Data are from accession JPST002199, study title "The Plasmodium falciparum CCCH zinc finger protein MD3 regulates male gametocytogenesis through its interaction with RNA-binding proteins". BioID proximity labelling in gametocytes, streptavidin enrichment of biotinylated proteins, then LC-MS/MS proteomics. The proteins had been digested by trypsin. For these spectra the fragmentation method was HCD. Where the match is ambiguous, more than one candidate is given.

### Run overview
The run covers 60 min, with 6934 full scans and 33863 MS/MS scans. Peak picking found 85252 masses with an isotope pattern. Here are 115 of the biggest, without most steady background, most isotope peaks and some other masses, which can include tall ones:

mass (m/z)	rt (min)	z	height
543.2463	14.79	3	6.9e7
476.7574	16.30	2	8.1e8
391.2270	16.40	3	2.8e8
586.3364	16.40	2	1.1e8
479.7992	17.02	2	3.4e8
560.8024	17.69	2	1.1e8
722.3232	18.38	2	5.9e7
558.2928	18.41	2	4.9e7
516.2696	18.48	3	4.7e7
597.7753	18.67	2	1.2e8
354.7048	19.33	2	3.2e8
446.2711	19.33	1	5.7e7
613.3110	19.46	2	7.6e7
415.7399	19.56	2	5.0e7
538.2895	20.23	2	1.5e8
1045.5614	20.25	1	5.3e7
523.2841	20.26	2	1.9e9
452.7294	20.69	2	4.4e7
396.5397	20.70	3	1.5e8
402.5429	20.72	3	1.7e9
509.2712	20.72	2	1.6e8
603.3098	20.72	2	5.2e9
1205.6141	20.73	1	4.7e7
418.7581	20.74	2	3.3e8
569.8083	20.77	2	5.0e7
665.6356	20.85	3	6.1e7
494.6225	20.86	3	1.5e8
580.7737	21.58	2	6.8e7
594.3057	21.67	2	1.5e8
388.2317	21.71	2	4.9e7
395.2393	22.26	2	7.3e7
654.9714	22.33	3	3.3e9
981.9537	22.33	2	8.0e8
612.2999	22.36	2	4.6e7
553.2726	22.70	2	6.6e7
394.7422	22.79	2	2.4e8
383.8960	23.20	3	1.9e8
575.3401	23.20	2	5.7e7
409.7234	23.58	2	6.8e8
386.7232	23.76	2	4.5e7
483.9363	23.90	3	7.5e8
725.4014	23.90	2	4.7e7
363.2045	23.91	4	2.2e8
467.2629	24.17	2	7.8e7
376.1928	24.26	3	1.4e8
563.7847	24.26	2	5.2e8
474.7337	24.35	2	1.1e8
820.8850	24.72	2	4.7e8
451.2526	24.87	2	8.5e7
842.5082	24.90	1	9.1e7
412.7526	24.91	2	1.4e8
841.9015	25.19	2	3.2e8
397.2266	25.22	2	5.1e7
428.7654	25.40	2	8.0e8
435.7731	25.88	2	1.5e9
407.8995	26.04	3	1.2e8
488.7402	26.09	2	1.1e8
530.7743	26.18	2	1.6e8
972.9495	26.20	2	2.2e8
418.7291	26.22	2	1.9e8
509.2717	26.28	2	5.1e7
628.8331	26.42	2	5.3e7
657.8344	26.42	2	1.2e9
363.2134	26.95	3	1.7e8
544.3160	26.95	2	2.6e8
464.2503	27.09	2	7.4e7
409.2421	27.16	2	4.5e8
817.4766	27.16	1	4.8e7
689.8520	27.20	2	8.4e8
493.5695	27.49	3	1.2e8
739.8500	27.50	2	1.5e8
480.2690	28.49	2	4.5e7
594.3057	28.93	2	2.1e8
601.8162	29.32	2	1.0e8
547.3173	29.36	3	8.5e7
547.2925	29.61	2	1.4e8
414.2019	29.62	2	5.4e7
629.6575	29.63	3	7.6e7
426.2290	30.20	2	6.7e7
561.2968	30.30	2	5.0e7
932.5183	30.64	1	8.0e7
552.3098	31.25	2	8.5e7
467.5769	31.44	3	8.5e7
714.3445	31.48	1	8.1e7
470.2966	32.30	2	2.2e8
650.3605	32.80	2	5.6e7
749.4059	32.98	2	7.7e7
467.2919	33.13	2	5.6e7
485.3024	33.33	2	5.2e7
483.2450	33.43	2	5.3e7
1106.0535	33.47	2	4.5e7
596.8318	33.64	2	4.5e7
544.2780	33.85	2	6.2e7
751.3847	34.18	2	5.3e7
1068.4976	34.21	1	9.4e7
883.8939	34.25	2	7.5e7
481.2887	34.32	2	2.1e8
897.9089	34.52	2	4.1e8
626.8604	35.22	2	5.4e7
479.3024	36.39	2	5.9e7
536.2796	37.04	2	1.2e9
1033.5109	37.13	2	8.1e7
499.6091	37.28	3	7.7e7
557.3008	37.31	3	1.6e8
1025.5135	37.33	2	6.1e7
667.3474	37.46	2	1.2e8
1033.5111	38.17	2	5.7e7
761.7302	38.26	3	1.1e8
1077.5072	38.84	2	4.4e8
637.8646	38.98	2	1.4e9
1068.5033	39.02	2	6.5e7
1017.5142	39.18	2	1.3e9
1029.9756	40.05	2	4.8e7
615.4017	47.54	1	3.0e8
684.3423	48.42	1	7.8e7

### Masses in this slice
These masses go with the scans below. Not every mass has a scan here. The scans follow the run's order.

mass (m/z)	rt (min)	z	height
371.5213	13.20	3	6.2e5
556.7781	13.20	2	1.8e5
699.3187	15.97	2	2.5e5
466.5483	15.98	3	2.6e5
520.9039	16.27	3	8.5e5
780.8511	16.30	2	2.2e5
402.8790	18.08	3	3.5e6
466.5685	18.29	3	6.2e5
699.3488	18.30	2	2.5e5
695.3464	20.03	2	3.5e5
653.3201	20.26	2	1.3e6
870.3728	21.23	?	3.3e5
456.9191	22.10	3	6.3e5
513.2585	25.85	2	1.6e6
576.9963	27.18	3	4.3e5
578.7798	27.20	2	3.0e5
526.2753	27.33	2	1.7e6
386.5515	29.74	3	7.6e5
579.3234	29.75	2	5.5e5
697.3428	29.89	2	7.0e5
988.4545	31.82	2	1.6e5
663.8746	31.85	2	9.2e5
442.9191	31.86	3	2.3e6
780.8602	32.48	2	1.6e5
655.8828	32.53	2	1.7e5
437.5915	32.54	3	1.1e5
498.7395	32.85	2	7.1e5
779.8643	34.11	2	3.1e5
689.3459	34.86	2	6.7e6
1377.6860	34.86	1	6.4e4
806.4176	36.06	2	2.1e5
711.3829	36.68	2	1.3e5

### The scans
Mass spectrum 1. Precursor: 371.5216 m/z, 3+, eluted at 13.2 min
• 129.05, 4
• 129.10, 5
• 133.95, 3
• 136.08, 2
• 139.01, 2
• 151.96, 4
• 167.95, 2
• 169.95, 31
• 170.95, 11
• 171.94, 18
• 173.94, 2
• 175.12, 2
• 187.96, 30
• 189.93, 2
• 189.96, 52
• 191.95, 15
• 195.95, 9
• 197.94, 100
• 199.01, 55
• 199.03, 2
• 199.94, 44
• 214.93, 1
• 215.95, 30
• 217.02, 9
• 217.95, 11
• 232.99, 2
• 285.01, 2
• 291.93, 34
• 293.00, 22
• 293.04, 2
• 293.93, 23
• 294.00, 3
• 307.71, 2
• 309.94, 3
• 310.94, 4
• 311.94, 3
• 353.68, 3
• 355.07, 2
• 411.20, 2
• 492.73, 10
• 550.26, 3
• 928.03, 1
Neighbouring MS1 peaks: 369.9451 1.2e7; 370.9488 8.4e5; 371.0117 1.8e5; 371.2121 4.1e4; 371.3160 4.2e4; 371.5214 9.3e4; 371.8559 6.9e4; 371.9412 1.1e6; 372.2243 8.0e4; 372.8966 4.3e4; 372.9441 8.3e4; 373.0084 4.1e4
Proposed sequence: KYDRPYDR (fairly confident)
Matched peaks: 175.12 y1; 550.26 y4; 353.68 y5(2+); 411.20 y6(2+); 492.73 y7(2+); 136.08 imm. Y

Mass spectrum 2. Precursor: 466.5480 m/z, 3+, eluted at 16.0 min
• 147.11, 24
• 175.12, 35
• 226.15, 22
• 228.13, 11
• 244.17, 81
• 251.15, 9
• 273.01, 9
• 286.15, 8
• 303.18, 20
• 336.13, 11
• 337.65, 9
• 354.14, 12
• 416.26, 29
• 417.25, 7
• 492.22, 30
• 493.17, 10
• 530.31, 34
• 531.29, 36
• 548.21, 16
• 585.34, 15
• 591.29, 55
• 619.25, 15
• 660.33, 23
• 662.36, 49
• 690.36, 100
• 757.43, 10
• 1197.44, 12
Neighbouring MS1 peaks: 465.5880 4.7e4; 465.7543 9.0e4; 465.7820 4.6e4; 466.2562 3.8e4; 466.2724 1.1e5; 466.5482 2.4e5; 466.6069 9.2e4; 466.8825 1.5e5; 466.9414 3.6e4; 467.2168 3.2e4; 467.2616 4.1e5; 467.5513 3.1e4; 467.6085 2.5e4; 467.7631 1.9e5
Proposed sequence: ESHPDATEDLQR (confident)
Matched peaks: 175.12 y1; 303.18 y2; 416.26 y3; 531.29 y4; 660.33 y5; 591.29 y10(2+); 354.14 b3; 286.15 y2-NH3; 336.13 b3-H2O; 548.21 b5-H2O; 619.25 b6-H2O

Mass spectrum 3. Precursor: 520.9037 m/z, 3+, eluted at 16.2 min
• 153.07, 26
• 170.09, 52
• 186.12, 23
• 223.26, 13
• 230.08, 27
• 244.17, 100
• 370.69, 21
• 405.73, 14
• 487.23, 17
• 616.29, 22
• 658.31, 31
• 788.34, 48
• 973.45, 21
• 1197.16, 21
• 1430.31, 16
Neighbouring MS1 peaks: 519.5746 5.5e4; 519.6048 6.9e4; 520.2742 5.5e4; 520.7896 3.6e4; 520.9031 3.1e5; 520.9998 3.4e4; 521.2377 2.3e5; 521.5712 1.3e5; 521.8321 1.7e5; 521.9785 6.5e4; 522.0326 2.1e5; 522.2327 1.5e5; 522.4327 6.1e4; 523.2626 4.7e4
Proposed sequence: NMDNIGKGDNEEPK (fairly confident)
Matched peaks: 244.17 y2; 616.29 y5; 788.34 y7; 973.45 y9; 487.23 y9(2+); 658.31 y12(2+); 186.12 int(GK); 230.08 int(DN)

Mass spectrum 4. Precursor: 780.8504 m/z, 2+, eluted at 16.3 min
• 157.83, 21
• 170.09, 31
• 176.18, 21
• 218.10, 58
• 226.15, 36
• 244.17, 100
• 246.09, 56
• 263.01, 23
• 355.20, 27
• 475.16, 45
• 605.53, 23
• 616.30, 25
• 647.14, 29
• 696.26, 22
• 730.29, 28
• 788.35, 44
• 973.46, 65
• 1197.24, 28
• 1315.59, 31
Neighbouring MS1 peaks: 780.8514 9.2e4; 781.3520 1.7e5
Same neutral mass as scan 3, at another charge and at about the same time. Recurring here: that scan's y2, y5, y7 and y9.
Proposed sequence: NMDNIGKGDNEEPK (fairly confident)
Matched peaks: 244.17 y2; 616.30 y5; 788.35 y7; 973.46 y9; 246.09 b2; 475.16 b4; 355.20 y3-H2O; 218.10 a2

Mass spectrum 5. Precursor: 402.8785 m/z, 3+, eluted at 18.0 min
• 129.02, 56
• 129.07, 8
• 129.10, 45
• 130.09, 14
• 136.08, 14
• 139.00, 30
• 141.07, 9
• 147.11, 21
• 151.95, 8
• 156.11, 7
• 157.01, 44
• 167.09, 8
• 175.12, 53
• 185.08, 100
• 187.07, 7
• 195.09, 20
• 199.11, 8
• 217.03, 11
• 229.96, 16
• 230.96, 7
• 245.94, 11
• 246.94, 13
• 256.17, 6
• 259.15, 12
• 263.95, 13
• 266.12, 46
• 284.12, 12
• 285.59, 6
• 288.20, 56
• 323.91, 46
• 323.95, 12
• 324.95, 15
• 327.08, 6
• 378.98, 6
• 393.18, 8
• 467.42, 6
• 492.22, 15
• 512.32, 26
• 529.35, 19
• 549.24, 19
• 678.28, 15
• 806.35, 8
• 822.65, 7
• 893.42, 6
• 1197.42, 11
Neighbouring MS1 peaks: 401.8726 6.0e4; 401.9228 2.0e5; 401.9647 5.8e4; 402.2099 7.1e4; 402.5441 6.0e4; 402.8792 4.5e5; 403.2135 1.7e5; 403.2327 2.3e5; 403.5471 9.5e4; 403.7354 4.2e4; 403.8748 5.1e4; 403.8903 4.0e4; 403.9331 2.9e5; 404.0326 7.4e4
Proposed sequence: AGHPEGEQIIR (confident)
Matched peaks: 175.12 y1; 288.20 y2; 529.35 y4; 129.07 b2; 266.12 b3; 492.22 b5; 549.24 b6; 678.28 b7; 512.32 y4-NH3; 284.12 int(PEG)

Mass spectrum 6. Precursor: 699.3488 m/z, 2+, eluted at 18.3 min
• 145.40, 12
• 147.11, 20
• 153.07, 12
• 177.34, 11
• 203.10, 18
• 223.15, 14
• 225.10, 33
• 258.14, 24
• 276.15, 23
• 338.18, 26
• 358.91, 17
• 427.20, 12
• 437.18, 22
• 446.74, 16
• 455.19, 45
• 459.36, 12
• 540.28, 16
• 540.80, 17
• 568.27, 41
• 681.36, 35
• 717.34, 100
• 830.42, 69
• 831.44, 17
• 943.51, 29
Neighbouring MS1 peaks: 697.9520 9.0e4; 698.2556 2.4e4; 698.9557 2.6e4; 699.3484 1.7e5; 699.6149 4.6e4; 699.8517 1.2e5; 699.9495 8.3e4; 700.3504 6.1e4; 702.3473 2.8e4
Proposed sequence: TESHILPSQEEK (confident)
Matched peaks: 147.11 y1; 276.15 y2; 717.34 y6; 830.42 y7; 943.51 y8; 540.80 y9(2+); 455.19 b4; 568.27 b5; 681.36 b6; 258.14 y2-H2O; 437.18 b4-H2O; 203.10 a2; 540.28 a5; 225.10 int(SH); 338.18 int(SHI)

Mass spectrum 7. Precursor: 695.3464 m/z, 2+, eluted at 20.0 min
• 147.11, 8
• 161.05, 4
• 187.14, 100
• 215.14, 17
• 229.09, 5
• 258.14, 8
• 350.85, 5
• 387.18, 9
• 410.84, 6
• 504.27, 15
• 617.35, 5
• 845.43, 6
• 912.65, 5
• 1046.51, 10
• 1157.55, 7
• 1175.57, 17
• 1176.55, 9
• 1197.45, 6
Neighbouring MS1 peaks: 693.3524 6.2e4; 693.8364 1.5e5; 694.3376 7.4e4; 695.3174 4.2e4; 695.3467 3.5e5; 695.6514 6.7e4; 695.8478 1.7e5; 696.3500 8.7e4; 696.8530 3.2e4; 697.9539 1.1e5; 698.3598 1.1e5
Proposed sequence: TIESNNNIVEEK (confident)
Matched peaks: 147.11 y1; 504.27 y4; 617.35 y5; 845.43 y7; 1046.51 y9; 1175.57 y10; 215.14 b2; 258.14 y2-H2O; 387.18 y3-H2O; 1157.55 y10-H2O; 187.14 a2; 229.09 int(NN)

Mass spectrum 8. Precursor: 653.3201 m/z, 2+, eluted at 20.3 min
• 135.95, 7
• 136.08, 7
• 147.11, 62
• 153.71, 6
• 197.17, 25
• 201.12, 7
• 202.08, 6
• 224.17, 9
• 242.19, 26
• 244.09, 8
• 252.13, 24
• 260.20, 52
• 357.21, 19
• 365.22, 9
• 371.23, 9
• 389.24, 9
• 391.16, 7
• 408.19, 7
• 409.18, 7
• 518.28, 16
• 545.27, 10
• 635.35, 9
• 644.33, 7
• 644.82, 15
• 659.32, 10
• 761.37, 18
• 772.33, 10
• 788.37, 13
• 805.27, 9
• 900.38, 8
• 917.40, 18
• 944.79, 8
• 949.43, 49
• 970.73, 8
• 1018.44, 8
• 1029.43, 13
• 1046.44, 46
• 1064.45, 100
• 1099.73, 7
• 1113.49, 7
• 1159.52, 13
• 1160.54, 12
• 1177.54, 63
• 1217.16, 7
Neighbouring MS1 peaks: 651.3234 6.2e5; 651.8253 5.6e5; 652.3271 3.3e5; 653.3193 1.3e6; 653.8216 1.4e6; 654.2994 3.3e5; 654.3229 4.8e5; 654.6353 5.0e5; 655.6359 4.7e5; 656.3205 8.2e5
Proposed sequence: KLDGMNEEEIK (confident)
Matched peaks: 147.11 y1; 260.20 y2; 389.24 y3; 518.28 y4; 761.37 y6; 949.43 y8; 1064.45 y9; 1177.54 y10; 242.19 b2; 357.21 b3; 545.27 b5; 659.32 b6; 788.37 b7; 917.40 b8; 1046.44 b9; 1159.52 b10; 371.23 y3-H2O; 224.17 b2-H2O; 900.38 b8-NH3; 1029.43 b9-NH3; 1018.44 a9; 644.82 prec-NH3(2+); 244.09 int(NE)

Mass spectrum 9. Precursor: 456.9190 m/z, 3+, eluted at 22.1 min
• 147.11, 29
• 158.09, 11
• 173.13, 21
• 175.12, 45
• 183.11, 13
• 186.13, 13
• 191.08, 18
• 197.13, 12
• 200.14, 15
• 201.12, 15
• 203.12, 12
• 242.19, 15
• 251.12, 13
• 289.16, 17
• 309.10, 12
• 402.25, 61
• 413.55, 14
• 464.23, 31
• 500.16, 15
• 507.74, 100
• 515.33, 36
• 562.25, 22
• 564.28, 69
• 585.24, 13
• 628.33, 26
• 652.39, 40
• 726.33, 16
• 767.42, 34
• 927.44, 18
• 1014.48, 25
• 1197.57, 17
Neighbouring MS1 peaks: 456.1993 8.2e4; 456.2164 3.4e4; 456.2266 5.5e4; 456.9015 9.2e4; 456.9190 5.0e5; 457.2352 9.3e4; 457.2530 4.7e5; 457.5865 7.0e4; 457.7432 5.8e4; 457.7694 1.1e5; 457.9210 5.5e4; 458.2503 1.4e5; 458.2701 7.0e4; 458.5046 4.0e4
Proposed sequence: IKLSC(cam)DHIINR (confident)
Matched peaks: 175.12 y1; 289.16 y2; 402.25 y3; 515.33 y4; 652.39 y5; 767.42 y6; 927.44 y7; 464.23 y7(2+); 1014.48 y8; 507.74 y8(2+); 564.28 y9(2+); 628.33 y10(2+); 242.19 b2; 158.09 y1-NH3; 173.13 int(LS-CO); 201.12 int(LS)

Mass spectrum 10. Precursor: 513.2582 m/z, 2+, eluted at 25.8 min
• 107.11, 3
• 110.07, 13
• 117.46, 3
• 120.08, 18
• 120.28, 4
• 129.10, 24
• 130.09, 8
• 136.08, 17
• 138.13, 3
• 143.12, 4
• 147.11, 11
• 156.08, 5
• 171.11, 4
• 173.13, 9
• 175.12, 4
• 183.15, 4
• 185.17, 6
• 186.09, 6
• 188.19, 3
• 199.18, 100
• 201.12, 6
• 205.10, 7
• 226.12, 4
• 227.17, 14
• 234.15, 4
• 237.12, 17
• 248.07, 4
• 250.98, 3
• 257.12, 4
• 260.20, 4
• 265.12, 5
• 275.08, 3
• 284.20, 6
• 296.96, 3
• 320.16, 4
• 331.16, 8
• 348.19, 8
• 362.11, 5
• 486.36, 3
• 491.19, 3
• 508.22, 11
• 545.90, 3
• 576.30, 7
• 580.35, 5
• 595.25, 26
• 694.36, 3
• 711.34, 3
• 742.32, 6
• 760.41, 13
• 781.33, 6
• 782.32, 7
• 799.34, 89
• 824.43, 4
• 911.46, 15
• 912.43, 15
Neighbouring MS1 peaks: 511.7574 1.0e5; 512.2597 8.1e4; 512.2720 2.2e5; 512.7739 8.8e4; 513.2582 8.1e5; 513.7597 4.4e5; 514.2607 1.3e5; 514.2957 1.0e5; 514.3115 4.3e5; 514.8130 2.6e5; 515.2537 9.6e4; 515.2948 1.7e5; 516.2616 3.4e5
Proposed sequence: LIGFSC(cam)NSK (confident)
Matched peaks: 147.11 y1; 234.15 y2; 348.19 y3; 508.22 y4; 595.25 y5; 742.32 y6; 799.34 y7; 912.43 y8; 227.17 b2; 284.20 b3; 129.10 y1-H2O; 130.09 y1-NH3; 331.16 y3-NH3; 491.19 y4-NH3; 781.33 y7-H2O; 199.18 a2; 143.12 int(IG-CO); 171.11 int(IG); 205.10 int(GF); 248.07 int(SC(cam)); 275.08 int(C(cam)N); 362.11 int(SC(cam)N); 120.08 imm. F

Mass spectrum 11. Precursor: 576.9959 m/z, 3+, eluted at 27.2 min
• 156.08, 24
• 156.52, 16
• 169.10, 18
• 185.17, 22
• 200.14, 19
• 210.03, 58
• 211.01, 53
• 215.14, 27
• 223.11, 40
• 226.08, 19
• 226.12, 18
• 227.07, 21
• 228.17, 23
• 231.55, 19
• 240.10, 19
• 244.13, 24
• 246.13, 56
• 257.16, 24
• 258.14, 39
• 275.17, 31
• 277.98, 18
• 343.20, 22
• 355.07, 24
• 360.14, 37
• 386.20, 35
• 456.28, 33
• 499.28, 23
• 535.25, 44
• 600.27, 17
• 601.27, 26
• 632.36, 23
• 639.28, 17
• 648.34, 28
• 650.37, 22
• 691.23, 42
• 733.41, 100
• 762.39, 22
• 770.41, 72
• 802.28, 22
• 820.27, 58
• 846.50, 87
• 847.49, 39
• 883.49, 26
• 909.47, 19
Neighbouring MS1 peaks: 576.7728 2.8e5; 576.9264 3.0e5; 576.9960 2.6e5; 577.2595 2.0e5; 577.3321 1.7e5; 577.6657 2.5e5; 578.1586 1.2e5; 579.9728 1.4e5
Proposed sequence: DKVIGQEIITEEVKK (confident)
Matched peaks: 632.36 y5; 733.41 y6; 846.50 y7; 244.13 b2; 343.20 b3; 456.28 b4; 257.16 b5(2+); 770.41 b7; 883.49 b8; 226.12 b2-H2O; 360.14 int(TEE)

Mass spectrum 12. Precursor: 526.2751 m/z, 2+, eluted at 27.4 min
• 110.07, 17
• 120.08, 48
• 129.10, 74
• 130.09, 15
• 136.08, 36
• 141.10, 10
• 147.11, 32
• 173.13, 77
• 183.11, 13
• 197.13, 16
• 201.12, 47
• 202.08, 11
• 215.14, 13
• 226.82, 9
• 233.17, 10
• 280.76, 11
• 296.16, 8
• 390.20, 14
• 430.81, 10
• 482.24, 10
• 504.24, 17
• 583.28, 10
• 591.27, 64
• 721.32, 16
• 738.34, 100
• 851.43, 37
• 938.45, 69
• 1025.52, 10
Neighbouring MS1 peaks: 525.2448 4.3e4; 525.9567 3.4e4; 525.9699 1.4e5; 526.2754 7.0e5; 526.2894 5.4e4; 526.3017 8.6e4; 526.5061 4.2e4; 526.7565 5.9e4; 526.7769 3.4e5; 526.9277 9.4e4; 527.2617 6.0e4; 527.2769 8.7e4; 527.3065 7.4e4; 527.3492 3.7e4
Proposed sequence: ISIFSNNEK (confident)
Matched peaks: 147.11 y1; 390.20 y3; 504.24 y4; 591.27 y5; 738.34 y6; 851.43 y7; 938.45 y8; 201.12 b2; 129.10 y1-H2O; 130.09 y1-NH3; 721.32 y6-NH3; 183.11 b2-H2O; 173.13 a2; 202.08 int(SN); 120.08 imm. F

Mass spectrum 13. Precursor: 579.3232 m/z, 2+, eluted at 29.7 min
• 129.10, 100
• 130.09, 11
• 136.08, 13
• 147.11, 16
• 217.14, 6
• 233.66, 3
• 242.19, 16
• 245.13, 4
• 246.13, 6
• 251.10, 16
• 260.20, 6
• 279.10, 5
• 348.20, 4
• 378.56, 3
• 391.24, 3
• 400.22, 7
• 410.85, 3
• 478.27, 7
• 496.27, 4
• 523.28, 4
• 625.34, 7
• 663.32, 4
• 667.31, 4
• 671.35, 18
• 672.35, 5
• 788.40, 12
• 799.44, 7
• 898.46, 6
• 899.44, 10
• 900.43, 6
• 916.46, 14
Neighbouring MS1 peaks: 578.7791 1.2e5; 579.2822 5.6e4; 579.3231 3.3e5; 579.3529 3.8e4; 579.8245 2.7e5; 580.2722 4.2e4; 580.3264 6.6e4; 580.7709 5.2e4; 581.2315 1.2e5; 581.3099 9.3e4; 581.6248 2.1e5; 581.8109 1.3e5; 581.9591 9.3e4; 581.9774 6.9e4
Proposed sequence: LKQYFSMLK (confident)
Matched peaks: 147.11 y1; 260.20 y2; 391.24 y3; 478.27 y4; 625.34 y5; 788.40 y6; 916.46 y7; 242.19 b2; 898.46 b7; 129.10 y1-H2O; 130.09 y1-NH3; 899.44 y7-NH3; 136.08 imm. Y

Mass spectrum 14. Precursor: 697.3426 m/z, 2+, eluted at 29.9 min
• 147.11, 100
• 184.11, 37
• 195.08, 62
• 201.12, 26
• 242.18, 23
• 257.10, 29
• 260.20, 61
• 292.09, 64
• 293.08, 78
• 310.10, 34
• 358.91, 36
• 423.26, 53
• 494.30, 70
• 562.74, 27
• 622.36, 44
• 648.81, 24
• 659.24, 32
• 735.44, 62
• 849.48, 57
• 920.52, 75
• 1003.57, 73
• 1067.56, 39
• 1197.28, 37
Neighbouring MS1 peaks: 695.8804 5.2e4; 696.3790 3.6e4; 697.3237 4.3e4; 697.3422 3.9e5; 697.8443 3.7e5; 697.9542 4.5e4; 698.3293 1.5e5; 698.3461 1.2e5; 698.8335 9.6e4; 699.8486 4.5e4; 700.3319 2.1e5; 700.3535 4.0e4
Proposed sequence: NPDM(ox)ANIQAYLK (confident)
Matched peaks: 147.11 y1; 260.20 y2; 423.26 y3; 494.30 y4; 622.36 y5; 735.44 y6; 849.48 y7; 920.52 y8; 1067.56 y9; 195.08 b2-NH3; 310.10 b3-NH3; 184.11 a2

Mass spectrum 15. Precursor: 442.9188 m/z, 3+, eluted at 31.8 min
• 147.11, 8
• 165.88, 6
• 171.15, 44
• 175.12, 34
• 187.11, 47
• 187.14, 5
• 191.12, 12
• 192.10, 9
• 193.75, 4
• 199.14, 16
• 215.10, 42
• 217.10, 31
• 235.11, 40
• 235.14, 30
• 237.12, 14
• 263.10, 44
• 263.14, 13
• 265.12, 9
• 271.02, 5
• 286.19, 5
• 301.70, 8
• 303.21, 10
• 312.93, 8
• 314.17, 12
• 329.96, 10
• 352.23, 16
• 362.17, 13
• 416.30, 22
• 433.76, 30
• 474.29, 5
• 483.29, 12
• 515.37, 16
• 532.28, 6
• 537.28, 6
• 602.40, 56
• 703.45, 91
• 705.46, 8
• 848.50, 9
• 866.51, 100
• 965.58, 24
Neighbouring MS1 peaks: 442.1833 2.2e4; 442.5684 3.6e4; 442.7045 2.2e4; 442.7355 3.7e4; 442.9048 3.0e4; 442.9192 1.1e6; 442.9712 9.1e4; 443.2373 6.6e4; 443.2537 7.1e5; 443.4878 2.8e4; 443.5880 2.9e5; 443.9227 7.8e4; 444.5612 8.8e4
Proposed sequence: FDVVYTSVLKR (confident)
Matched peaks: 175.12 y1; 303.21 y2; 416.30 y3; 515.37 y4; 602.40 y5; 301.70 y5(2+); 703.45 y6; 352.23 y6(2+); 866.51 y7; 433.76 y7(2+); 965.58 y8; 483.29 y8(2+); 263.10 b2; 362.17 b3; 286.19 y2-NH3; 848.50 y7-H2O; 474.29 y8-H2O(2+); 235.11 a2; 171.15 int(VV-CO); 187.11 int(SV); 199.14 int(VV); 215.10 int(DV); 237.12 int(YT-CO); 263.14 int(VY); 265.12 int(YT); 314.17 int(DVV)

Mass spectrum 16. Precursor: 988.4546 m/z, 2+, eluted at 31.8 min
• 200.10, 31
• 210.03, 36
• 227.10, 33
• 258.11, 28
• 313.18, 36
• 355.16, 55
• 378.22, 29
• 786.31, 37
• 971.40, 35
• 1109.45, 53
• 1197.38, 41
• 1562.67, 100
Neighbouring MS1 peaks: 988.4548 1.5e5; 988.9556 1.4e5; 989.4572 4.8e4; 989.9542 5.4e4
Proposed sequence: QALTPEQVSFC(cam)ATHMQQ (fairly confident)
Matched peaks: 1109.45 y9; 1562.67 y13; 200.10 b2; 313.18 b3; 258.11 y2-NH3; 227.10 int(PE); 355.16 int(PEQ)

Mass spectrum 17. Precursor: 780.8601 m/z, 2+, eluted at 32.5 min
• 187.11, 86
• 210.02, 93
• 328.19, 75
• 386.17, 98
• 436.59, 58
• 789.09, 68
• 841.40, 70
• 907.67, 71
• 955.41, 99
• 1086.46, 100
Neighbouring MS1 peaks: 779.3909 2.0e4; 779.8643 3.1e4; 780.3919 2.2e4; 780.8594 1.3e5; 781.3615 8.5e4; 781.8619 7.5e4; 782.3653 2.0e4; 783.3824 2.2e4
Proposed sequence: VDIFMNNNNLTEH (fairly confident)
Matched peaks: 386.17 y3; 955.41 y8; 1086.46 y9; 328.19 b3; 187.11 a2

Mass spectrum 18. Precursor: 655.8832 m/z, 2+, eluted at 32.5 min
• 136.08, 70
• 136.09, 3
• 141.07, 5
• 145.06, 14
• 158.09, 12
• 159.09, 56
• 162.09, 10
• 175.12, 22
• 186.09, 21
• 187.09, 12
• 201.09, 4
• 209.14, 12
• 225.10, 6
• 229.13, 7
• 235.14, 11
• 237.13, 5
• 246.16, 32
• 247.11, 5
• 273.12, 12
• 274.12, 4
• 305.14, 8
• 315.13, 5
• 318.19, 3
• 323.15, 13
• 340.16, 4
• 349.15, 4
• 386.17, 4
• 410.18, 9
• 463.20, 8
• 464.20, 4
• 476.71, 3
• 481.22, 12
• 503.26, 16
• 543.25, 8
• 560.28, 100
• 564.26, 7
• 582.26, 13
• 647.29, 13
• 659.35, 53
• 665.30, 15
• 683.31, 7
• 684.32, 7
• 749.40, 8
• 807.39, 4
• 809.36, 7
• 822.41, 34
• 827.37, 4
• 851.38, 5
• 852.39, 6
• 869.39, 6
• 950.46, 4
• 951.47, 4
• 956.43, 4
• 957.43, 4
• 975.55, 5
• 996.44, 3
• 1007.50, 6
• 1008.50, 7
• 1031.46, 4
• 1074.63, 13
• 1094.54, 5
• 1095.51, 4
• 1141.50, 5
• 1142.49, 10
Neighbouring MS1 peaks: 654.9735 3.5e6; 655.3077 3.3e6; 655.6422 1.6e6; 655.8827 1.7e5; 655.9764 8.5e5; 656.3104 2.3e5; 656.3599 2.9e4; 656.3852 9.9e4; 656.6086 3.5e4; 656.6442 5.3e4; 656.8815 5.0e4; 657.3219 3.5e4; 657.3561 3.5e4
Proposed sequence: HVVLIPSIYNR (fairly confident)
Matched peaks: 175.12 y1; 749.40 y6; 975.55 y8; 1074.63 y9; 237.13 b2; 158.09 y1-NH3; 318.19 b3-H2O; 209.14 a2; 136.08 imm. Y

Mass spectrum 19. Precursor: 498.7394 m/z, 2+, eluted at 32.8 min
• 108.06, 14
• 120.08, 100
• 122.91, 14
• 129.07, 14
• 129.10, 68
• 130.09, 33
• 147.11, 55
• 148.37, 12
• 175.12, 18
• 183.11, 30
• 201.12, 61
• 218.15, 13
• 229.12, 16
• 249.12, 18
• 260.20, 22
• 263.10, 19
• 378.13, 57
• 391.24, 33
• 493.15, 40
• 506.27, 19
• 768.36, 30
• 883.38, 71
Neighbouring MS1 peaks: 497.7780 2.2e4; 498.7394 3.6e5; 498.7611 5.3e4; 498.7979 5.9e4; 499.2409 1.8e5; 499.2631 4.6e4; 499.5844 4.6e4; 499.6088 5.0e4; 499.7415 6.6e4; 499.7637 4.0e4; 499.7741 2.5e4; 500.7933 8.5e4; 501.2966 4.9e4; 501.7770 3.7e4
Proposed sequence: LDDFDMLK (confident)
Matched peaks: 147.11 y1; 260.20 y2; 391.24 y3; 506.27 y4; 768.36 y6; 883.38 y7; 229.12 b2; 129.10 y1-H2O; 130.09 y1-NH3; 201.12 a2; 263.10 int(DF); 378.13 int(DDF); 120.08 imm. F

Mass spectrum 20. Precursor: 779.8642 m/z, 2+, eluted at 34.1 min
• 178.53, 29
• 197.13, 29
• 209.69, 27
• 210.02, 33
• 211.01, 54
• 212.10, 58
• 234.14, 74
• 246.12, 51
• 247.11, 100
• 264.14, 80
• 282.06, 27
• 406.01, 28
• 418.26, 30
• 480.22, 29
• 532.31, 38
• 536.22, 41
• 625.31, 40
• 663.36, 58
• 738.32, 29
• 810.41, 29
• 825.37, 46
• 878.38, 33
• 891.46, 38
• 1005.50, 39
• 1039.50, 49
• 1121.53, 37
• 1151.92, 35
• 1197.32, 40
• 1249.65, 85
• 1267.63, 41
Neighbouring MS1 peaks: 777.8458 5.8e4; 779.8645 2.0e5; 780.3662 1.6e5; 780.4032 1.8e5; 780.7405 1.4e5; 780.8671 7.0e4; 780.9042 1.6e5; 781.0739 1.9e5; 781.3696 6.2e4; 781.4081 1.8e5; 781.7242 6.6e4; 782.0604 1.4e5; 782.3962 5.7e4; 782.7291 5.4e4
Proposed sequence: QYFDNIDMNALSK (confident)
Matched peaks: 234.14 y2; 418.26 y4; 532.31 y5; 663.36 y6; 891.46 y8; 1005.50 y9; 536.22 b4-H2O; 878.38 b7-H2O; 264.14 a2

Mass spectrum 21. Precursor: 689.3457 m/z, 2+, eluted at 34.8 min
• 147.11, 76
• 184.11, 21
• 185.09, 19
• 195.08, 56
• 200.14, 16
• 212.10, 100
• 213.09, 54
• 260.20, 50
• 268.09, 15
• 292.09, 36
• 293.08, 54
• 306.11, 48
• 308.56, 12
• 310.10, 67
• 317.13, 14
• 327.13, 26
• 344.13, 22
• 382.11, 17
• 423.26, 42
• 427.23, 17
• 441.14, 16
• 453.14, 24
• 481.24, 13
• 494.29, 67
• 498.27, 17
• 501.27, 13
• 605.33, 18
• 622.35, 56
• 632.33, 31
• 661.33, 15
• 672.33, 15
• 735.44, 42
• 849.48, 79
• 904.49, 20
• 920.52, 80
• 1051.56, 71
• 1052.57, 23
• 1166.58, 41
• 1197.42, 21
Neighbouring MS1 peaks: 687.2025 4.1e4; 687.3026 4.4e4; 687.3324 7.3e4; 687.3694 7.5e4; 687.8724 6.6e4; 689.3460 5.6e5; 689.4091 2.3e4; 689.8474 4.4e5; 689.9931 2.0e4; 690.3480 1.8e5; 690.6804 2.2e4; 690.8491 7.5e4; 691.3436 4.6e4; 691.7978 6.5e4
Compared with scan 14, the neutral mass is about 15.99 Da lighter. Shared peaks include that scan's y1, y2, y3, y4, y5, y6, y7 and y8. Moved by the same mass: scan 14's y9 to 1051.56.
Proposed sequence: NPDMANIQAYLK (confident)
Matched peaks: 147.11 y1; 260.20 y2; 423.26 y3; 494.29 y4; 622.35 y5; 735.44 y6; 849.48 y7; 920.52 y8; 1051.56 y9; 1166.58 y10; 632.33 y11(2+); 212.10 b2; 327.13 b3; 605.33 y5-NH3; 195.08 b2-NH3; 310.10 b3-NH3; 441.14 b4-NH3; 184.11 a2; 185.09 int(PD-CO); 213.09 int(PD); 344.13 int(PDM); 427.23 int(ANIQ)

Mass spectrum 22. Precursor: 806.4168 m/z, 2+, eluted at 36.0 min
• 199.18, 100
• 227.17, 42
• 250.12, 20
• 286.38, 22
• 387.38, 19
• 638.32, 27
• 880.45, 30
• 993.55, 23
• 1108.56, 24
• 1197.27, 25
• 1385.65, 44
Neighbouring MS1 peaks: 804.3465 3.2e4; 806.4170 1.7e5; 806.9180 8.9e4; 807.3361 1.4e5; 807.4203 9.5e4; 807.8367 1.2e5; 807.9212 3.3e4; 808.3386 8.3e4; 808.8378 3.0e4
Proposed sequence: LINYDLLEQEAYK (fairly confident)
Matched peaks: 638.32 y5; 880.45 y7; 1108.56 y9; 227.17 b2; 199.18 a2

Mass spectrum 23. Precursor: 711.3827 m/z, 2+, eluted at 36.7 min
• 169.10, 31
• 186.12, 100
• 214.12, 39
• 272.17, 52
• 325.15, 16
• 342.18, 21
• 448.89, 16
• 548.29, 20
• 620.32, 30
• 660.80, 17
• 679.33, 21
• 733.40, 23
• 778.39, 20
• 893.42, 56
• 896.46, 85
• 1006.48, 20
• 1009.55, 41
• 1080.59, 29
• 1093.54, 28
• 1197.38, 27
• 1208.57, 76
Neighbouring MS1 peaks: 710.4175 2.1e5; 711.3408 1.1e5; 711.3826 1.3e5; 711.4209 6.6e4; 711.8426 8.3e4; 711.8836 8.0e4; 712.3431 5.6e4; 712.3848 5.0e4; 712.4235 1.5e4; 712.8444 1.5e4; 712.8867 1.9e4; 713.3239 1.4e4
Proposed sequence: VNQAIYLICTGAR (confident)
Matched peaks: 620.32 y6; 733.40 y7; 896.46 y8; 1009.55 y9; 1080.59 y10; 214.12 b2; 342.18 b3; 325.15 b3-NH3; 186.12 a2

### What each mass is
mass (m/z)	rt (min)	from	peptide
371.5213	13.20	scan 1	KYDRPYDR
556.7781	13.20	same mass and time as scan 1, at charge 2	KYDRPYDR
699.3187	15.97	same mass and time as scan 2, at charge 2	ESHPDATEDLQR
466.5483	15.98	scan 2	ESHPDATEDLQR
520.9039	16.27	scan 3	NMDNIGKGDNEEPK
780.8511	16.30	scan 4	NMDNIGKGDNEEPK
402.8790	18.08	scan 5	AGHPEGEQIIR
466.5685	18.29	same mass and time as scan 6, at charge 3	TESHILPSQEEK
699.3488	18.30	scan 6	TESHILPSQEEK
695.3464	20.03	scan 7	TIESNNNIVEEK
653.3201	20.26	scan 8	KLDGMNEEEIK
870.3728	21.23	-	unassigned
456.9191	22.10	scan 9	IKLSC(cam)DHIINR
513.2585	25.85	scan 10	LIGFSC(cam)NSK
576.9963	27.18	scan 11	DKVIGQEIITEEVKK
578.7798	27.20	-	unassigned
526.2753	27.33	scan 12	ISIFSNNEK
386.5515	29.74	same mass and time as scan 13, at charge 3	LKQYFSMLK
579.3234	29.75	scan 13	LKQYFSMLK
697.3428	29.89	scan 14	NPDM(ox)ANIQAYLK
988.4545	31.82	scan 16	QALTPEQVSFC(cam)ATHMQQ
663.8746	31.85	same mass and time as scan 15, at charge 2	FDVVYTSVLKR
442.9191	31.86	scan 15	FDVVYTSVLKR
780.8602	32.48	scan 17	VDIFMNNNNLTEH
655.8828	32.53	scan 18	HVVLIPSIYNR
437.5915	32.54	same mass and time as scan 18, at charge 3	HVVLIPSIYNR
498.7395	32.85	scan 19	LDDFDMLK
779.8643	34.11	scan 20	QYFDNIDMNALSK
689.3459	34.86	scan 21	NPDMANIQAYLK
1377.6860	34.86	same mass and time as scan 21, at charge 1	NPDMANIQAYLK
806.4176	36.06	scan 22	LINYDLLEQEAYK
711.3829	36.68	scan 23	VNQAIYLICTGAR